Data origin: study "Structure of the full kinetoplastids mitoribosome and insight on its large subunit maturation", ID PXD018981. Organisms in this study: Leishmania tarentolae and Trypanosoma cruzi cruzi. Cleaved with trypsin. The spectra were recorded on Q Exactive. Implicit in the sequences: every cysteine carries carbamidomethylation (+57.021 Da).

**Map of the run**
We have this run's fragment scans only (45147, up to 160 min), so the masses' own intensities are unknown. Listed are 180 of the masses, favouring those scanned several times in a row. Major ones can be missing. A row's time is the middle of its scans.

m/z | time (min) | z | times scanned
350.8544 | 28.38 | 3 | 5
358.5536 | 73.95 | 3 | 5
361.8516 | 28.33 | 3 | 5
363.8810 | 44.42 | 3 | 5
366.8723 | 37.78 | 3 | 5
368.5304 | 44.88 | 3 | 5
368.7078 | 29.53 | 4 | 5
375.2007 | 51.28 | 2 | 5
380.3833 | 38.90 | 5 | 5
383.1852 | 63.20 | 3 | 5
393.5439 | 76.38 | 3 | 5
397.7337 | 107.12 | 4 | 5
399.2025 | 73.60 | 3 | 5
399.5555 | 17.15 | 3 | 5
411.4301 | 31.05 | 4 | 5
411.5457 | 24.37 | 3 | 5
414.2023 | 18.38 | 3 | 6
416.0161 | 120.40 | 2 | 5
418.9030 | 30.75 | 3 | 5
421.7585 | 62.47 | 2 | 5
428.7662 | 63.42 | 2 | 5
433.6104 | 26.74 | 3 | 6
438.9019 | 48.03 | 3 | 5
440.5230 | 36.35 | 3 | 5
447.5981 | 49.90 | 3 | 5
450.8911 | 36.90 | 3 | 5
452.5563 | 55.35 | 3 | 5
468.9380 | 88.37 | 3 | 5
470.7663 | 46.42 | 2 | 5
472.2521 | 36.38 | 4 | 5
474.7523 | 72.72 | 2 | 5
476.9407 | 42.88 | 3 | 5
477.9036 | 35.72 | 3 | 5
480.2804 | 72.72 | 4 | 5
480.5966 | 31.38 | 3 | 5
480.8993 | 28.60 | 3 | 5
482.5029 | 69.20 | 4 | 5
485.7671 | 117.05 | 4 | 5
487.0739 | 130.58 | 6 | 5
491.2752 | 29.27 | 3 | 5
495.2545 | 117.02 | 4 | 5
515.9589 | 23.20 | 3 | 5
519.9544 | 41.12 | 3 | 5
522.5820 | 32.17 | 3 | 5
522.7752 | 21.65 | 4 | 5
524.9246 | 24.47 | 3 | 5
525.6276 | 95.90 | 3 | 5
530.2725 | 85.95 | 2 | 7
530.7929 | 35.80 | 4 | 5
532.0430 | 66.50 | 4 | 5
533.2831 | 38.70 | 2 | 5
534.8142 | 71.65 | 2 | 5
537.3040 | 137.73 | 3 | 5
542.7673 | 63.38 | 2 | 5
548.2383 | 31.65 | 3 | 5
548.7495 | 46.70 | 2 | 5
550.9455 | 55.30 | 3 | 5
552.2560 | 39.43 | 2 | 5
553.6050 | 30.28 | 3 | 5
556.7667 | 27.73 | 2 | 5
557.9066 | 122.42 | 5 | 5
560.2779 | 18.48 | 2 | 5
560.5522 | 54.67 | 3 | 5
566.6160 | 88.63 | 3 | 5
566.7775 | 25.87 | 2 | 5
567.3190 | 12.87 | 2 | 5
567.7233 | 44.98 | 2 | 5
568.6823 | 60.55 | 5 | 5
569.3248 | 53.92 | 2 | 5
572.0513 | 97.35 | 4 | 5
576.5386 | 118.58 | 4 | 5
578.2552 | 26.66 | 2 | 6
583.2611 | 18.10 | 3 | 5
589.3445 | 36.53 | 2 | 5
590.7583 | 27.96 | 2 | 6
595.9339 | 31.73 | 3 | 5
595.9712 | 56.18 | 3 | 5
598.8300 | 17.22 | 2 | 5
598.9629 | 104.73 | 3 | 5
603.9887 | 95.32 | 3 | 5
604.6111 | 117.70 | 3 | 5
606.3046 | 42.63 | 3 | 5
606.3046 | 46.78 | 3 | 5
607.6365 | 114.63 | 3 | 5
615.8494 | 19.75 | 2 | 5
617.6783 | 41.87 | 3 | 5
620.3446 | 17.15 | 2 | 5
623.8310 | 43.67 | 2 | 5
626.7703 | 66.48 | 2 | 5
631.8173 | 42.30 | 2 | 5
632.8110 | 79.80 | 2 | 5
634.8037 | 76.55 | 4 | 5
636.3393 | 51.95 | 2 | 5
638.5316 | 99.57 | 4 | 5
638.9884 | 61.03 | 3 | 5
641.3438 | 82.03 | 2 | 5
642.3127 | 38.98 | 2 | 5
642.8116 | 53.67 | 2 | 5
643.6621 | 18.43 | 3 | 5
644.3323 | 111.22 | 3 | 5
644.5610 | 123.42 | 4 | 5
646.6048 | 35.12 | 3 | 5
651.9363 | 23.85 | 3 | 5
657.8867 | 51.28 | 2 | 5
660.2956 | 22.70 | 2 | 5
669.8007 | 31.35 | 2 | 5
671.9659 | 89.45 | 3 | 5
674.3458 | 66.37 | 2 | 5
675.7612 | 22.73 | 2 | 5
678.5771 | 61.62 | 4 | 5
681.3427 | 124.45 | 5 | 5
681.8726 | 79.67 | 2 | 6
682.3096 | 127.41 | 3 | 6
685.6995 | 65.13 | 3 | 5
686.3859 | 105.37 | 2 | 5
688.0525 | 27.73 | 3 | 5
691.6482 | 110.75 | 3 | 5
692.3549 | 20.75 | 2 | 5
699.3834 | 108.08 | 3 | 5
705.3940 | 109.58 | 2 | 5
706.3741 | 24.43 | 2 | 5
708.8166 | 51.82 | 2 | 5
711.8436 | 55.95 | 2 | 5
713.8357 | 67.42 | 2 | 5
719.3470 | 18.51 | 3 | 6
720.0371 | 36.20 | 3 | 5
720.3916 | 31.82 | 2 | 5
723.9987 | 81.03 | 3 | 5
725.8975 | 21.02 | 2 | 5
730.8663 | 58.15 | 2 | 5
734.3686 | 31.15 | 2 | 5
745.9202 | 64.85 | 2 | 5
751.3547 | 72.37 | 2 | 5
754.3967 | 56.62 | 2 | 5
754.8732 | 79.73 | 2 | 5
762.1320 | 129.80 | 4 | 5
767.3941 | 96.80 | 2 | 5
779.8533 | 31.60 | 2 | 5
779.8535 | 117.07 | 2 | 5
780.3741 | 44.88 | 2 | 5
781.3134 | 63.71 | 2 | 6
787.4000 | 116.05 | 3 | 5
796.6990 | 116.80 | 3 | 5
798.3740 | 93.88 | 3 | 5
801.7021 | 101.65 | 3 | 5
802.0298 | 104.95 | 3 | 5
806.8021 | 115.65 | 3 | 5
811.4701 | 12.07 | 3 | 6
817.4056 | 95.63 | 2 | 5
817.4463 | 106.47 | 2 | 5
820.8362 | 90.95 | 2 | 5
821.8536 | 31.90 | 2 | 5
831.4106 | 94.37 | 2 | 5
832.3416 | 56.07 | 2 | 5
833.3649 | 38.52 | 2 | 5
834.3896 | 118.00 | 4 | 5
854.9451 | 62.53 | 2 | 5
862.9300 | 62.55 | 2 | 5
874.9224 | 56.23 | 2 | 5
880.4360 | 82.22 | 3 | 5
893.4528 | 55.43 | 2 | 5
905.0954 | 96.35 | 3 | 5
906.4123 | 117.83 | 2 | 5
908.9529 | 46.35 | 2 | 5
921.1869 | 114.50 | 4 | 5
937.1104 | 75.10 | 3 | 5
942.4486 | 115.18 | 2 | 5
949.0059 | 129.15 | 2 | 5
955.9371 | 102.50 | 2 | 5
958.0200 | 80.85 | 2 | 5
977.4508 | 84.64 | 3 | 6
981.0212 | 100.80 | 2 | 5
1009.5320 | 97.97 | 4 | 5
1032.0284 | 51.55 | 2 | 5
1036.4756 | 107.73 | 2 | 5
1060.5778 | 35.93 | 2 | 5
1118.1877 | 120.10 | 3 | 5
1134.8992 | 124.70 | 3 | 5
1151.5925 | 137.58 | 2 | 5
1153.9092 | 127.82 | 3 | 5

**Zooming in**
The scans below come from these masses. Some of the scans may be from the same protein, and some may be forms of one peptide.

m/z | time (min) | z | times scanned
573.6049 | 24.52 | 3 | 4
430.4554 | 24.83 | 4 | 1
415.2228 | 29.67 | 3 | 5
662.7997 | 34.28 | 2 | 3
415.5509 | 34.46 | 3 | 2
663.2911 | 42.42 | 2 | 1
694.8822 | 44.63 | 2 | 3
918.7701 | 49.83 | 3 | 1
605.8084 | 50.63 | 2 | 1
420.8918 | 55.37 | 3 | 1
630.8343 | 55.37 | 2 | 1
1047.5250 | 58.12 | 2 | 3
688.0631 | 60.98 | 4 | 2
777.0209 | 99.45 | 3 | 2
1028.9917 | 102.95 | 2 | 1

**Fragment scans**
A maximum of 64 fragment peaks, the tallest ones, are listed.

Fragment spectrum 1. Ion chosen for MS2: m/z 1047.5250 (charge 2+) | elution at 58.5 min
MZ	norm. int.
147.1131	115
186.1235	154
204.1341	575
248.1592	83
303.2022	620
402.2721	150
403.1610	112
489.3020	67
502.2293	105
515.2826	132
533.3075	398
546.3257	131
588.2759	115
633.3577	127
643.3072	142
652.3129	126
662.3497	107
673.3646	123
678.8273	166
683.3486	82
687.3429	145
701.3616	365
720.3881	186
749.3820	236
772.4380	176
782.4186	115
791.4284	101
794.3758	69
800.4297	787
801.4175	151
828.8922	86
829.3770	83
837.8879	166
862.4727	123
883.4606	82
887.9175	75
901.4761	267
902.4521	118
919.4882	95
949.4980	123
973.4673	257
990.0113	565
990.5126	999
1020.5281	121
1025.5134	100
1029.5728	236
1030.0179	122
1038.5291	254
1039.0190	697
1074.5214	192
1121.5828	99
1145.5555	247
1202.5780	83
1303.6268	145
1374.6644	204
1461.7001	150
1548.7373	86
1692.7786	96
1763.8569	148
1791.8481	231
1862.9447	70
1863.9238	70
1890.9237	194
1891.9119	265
Plausible peptides: unidentified

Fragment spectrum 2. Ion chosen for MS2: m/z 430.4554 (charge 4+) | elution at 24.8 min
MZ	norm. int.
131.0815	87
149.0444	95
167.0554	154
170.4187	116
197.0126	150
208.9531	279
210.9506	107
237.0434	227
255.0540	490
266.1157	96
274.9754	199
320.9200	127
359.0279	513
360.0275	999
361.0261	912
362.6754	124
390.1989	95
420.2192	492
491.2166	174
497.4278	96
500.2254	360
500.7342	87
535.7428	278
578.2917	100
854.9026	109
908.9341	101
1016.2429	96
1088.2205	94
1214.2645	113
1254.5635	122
Plausible peptides: {"THRNAGSMSGAASASASR": 0.90}
Source protein: Uncharacterized protein (ECC02_005518, A0A7J6Y4Y3, Trypanosoma cruzi)
Peak assignments: 420.22: y4, 578.29: y6, 362.68: b7(2+), 500.23: b10(2+), 535.74: b11(2+), 491.22: b10-18(2+)

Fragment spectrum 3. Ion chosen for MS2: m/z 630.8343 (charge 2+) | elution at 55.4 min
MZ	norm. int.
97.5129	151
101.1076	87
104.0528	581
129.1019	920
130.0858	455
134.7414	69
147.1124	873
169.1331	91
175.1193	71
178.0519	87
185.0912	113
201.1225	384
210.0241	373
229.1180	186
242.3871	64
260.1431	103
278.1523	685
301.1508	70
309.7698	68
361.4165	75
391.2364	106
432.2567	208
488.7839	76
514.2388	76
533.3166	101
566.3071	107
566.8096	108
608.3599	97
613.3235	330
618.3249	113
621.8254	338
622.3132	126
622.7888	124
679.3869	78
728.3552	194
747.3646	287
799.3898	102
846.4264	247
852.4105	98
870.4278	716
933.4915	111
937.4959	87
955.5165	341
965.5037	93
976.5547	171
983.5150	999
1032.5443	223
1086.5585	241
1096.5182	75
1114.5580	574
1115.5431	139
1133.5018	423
Plausible peptides: {"EVVERDAALMK": 0.99}
Source protein: Uncharacterized protein (ECC02_005518, A0A7J6Y4Y3, Trypanosoma cruzi)
Peak assignments: 147.11: y1, 278.15: y2, 391.24: y3, 533.32: y5, 933.49: y8, 1032.54: y9, 566.31: y10(2+), 229.12: b2, 613.32: b5, 728.36: b6, 799.39: b7, 870.43: b8, 983.52: b9, 1114.56: b10, 129.10: y1-18, 130.09: y1-17, 260.14: y2-18, 852.41: b8-18, 965.50: b9-18, 201.12: a2, 955.52: a9, 1086.56: a10, 621.83: precursor-18(2+), 622.31: precursor-17(2+), 101.11: imm(K), 104.05: imm(M), 566.81: y10(2+) M+1
Another precursor seems to contribute: KGDDVEADLSGR/2 at m/z 631.30, with 175.12: y1, 301.15: b3, 432.26: y4, 747.36: y7, 846.43: y8, 1133.50: y11

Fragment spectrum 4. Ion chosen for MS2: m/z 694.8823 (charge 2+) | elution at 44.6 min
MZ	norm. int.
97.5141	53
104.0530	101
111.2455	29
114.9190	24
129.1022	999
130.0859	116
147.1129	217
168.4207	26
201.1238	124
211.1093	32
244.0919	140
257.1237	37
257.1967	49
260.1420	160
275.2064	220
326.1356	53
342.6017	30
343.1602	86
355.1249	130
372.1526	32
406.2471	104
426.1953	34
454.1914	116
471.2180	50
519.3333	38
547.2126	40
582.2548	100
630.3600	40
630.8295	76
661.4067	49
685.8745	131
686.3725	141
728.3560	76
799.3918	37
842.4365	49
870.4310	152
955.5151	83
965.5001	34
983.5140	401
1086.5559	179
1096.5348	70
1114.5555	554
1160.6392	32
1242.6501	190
Compared with scan 3, this peptide measures about 128.10 Da heavier. Recurring here: that scan's b6, b7, b8, b9, b10 and y1. Shifted by that mass, divided by the ion's charge: scan 3's y2 to 406.25 (y3 here), y3 to 519.33 (y4 here), y5 to 661.41 (y6 here), y9 to 1160.64 (y10 here), y10(2+) to 630.36 (y11(2+) here).
Plausible peptides: {"EVVERDAALMKK": 0.99}
Source protein: Uncharacterized protein (ECC02_005518, A0A7J6Y4Y3, Trypanosoma cruzi)
Peak assignments: 147.11: y1, 275.21: y2, 406.25: y3, 519.33: y4, 661.41: y6, 1160.64: y10, 630.36: y11(2+), 728.36: b6, 799.39: b7, 870.43: b8, 983.51: b9, 1114.56: b10, 1242.65: b11, 129.10: y1-18, 130.09: y1-17, 257.20: y2-18, 211.11: b2-18, 965.50: b9-18, 1096.53: b10-18, 201.12: a2, 842.44: a8, 955.52: a9, 1086.56: a10, 685.87: precursor-18(2+), 686.37: precursor-17(2+), 260.14: internal MK, 104.05: imm(M)

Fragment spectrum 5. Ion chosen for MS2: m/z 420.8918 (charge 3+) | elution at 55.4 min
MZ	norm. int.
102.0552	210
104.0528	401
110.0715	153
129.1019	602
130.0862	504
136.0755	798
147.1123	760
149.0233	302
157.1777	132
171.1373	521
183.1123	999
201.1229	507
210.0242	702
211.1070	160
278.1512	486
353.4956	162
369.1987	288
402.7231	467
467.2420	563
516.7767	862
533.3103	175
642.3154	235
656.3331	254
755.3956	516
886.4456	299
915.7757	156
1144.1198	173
Same neutral mass as scan 3, in a different charge state and at about the same time. The peaks in common include that scan's y1, y2 and y5.
Plausible peptides: {"EVVERDAALMK": 0.99}
Source protein: Uncharacterized protein (ECC02_005518, A0A7J6Y4Y3, Trypanosoma cruzi)
Peak assignments: 147.11: y1, 278.15: y2, 533.31: y5, 402.72: y7(2+), 467.24: y8(2+), 516.78: y9(2+), 129.10: y1-18, 130.09: y1-17, 211.11: b2-18, 102.06: a1, 201.12: a2, 104.05: imm(M)

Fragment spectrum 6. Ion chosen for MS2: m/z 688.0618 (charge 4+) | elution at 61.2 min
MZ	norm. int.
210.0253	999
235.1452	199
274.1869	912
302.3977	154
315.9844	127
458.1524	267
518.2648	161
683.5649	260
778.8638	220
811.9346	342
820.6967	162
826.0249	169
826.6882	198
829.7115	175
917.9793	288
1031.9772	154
Plausible peptides: unassigned

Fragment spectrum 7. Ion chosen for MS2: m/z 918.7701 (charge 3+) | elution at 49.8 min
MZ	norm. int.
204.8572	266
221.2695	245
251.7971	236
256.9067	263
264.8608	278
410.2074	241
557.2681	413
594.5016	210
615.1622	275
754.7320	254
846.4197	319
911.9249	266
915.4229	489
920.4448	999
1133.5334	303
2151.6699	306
Plausible peptides: not identified

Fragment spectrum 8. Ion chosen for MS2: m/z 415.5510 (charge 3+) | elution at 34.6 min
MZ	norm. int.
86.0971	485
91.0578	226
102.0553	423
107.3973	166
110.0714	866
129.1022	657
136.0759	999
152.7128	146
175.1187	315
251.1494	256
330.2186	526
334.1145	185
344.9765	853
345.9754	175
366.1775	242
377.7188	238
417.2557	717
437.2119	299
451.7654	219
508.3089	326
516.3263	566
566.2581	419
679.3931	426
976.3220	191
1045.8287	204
Plausible peptides: {"HLN[+0.9840]AEYVNRK": 0.99}
Source protein: Uncharacterized protein (ECC02_005518, A0A7J6Y4Y3, Trypanosoma cruzi)
Peak assignments: 417.26: y3, 516.33: y4, 679.39: y5, 251.15: b2, 366.18: b3, 437.21: b4, 566.26: b5, 129.10: y1-18, 86.10: imm(L/I), 102.06: imm(E), 110.07: imm(H), 136.08: imm(Y)

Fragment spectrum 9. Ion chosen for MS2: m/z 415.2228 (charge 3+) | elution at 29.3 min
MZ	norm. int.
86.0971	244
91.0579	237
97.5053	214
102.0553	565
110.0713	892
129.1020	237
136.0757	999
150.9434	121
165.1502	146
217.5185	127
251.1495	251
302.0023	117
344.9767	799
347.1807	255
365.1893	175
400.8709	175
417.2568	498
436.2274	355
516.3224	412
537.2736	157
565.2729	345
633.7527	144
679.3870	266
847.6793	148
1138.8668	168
Relative to scan 8, the neutral mass is about 0.98 Da lighter. Recurring here: scan 8's b2, y3, y4 and y5. Moved by the same mass: that scan's b3 to 365.19, b4 to 436.23, b5 to 565.27.
Plausible peptides: {"HLNAEYVNRK": 0.99}
Source protein: Uncharacterized protein (ECC02_005518, A0A7J6Y4Y3, Trypanosoma cruzi)
Peak assignments: 417.26: y3, 516.32: y4, 679.39: y5, 251.15: b2, 365.19: b3, 436.23: b4, 565.27: b5, 129.10: y1-18, 347.18: b3-18, 537.27: a5, 86.10: imm(L/I), 102.06: imm(E), 110.07: imm(H), 136.08: imm(Y)

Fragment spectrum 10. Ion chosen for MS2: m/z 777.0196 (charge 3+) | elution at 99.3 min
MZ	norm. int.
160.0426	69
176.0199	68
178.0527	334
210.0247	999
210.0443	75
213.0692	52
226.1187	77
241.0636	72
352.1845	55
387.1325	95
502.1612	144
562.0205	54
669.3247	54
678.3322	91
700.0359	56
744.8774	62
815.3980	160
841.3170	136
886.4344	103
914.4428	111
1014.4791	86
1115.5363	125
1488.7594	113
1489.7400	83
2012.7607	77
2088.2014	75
Plausible peptides: {"CPEDPQNPYLTQAHFVCPR": 0.90}
Source protein: G domain-containing protein (ECC02_001427, A0A7J6YGR1, Trypanosoma cruzi)
Peak assignments: 678.33: y5, 815.40: y6, 886.43: y7, 1014.48: y8, 1115.54: y9, 1488.76: y12, 744.88: y12(2+), 914.44: y15(2+), 387.13: b3, 502.16: b4, 841.32: b7

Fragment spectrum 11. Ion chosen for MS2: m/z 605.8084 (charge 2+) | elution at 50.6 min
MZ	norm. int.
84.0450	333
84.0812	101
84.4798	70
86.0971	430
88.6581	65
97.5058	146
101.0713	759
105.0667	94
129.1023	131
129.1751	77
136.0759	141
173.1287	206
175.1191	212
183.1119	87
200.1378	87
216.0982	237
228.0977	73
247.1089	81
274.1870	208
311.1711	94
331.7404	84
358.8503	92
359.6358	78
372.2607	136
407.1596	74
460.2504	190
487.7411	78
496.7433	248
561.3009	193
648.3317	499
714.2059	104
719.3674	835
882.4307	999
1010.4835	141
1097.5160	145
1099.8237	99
Plausible peptides: {"LSQYASTGEVR": 0.99}
Source protein: G domain-containing protein (ECC02_001427, A0A7J6YGR1, Trypanosoma cruzi)
Peak assignments: 175.12: y1, 274.19: y2, 460.25: y4, 561.30: y5, 648.33: y6, 719.37: y7, 882.43: y8, 1010.48: y9, 1097.52: y10, 496.74: y9-18(2+), 183.11: b2-18, 311.17: b3-18, 173.13: a2, 216.10: internal SQ, 84.05: imm(E-18), 86.10: imm(L/I), 101.07: imm(Q), 136.08: imm(Y)

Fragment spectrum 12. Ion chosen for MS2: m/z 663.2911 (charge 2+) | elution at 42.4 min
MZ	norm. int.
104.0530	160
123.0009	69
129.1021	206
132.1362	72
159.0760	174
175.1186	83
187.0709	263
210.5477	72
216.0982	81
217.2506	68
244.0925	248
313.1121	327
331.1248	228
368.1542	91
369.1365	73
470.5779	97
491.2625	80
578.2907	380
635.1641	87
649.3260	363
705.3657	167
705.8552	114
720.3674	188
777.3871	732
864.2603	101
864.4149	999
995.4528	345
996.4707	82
Plausible peptides: {"N[+0.9840]AGSMSGAASASASR": 0.98}
Source protein: Uncharacterized protein (ECC02_005518, A0A7J6Y4Y3, Trypanosoma cruzi)
Peak assignments: 175.12: y1, 491.26: y5, 578.29: y6, 649.33: y7, 720.37: y8, 777.39: y9, 864.41: y10, 995.45: y11, 187.07: b2, 244.09: b3, 331.12: b4, 313.11: b4-18, 159.08: a2, 216.10: a3, 104.05: imm(M)

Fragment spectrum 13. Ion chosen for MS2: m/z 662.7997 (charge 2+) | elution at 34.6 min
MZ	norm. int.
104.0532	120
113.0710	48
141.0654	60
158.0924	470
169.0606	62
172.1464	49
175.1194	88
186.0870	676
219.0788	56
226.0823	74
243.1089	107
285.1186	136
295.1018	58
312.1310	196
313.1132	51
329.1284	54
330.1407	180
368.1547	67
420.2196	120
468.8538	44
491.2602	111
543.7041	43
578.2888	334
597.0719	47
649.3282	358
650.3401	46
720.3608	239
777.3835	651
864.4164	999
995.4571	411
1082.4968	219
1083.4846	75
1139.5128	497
Against scan 12, this peptide measures about 0.98 Da lighter. The peaks in common include that scan's y1, y5, y6, y7, y8, y9, y10 and y11. Shifted by that mass: scan 12's b2 to 186.09, b3 to 243.11, b4 to 330.14.
Plausible peptides: {"NAGSMSGAASASASR": 0.99}
Source protein: Uncharacterized protein (ECC02_005518, A0A7J6Y4Y3, Trypanosoma cruzi)
Peak assignments: 175.12: y1, 420.22: y4, 491.26: y5, 578.29: y6, 649.33: y7, 720.36: y8, 777.38: y9, 864.42: y10, 995.46: y11, 1082.50: y12, 1139.51: y13, 186.09: b2, 243.11: b3, 330.14: b4, 169.06: b2-17, 226.08: b3-17, 312.13: b4-18, 313.11: b4-17, 158.09: a2, 219.08: internal SM, 104.05: imm(M)

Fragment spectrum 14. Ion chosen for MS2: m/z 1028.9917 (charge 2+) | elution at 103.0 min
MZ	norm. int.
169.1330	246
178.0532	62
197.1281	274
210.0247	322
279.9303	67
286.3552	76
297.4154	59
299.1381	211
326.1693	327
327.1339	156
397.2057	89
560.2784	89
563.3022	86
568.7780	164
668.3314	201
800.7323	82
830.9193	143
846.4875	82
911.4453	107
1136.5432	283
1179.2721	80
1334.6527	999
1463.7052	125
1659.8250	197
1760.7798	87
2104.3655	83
Plausible peptides: {"YYAPVEPTPQQACTLYR": 0.90}
Source protein: Uncharacterized protein (C3747_101g44, A0A2V2V7F0, Trypanosoma cruzi)
Peak assignments: 911.45: y7, 1136.54: y9, 568.78: y9(2+), 1334.65: y11, 1463.71: y12, 1659.83: y14, 327.13: b2, 299.14: a2, 169.13: internal PV-28, 197.13: internal PV, 326.17: internal PVE, 397.21: internal APVE

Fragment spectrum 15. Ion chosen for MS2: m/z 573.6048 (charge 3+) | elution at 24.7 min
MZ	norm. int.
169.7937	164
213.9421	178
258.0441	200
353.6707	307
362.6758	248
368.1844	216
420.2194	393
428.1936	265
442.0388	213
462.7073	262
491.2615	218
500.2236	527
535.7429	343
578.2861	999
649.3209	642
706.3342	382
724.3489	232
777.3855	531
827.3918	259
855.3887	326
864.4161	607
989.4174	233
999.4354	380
Same neutral mass as scan 2, in a different charge state and at about the same time. Shared peaks include scan 2's b7(2+), b10(2+), b11(2+), y4 and y6.
Plausible peptides: {"THRNAGSMSGAASASASR": 0.90}
Source protein: Uncharacterized protein (ECC02_005518, A0A7J6Y4Y3, Trypanosoma cruzi)
Peak assignments: 420.22: y4, 491.26: y5, 578.29: y6, 649.32: y7, 777.39: y9, 864.42: y10, 724.35: b7, 362.68: b7(2+), 855.39: b8, 428.19: b8(2+), 999.44: b10, 500.22: b10(2+), 535.74: b11(2+), 706.33: b7-18, 353.67: b7-18(2+), 462.71: b9-18(2+), 827.39: a8

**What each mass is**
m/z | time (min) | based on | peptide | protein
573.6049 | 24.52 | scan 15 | THRNAGSMSGAASASASR | Uncharacterized protein (A0A7J6Y4Y3)
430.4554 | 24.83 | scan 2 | THRNAGSMSGAASASASR | Uncharacterized protein (A0A7J6Y4Y3)
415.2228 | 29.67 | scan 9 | HLNAEYVNRK | Uncharacterized protein (A0A7J6Y4Y3)
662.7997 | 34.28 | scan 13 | NAGSMSGAASASASR | Uncharacterized protein (A0A7J6Y4Y3)
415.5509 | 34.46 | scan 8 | HLN[+0.9840]AEYVNRK | Uncharacterized protein (A0A7J6Y4Y3)
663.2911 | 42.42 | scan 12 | N[+0.9840]AGSMSGAASASASR | Uncharacterized protein (A0A7J6Y4Y3)
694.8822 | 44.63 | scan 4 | EVVERDAALMKK | Uncharacterized protein (A0A7J6Y4Y3)
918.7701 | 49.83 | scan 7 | unknown | -
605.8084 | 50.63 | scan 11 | LSQYASTGEVR | G domain-containing protein (A0A7J6YGR1)
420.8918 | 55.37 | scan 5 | EVVERDAALMK | Uncharacterized protein (A0A7J6Y4Y3)
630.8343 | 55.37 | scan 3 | EVVERDAALMK | Uncharacterized protein (A0A7J6Y4Y3)
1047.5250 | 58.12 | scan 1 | unknown | -
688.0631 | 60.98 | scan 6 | unknown | -
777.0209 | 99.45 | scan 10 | CPEDPQNPYLTQAHFVCPR | G domain-containing protein (A0A7J6YGR1)
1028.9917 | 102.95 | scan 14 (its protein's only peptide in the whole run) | YYAPVEPTPQQACTLYR | Uncharacterized protein (A0A2V2V7F0) (rests on one peptide)

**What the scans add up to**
- Scans 2, 3, 4, 5, 8, 9, 12, 13 and 15: 5 peptides of Uncharacterized protein (ECC02_005518, A0A7J6Y4Y3, Trypanosoma cruzi). These scans cover residues 526-547 and 564-581 of its 581 residues.
- Scans 10 and 11: 2 peptides of G domain-containing protein (ECC02_001427, A0A7J6YGR1, Trypanosoma cruzi). These scans cover residues 545-563 and 637-647 of its 707 residues.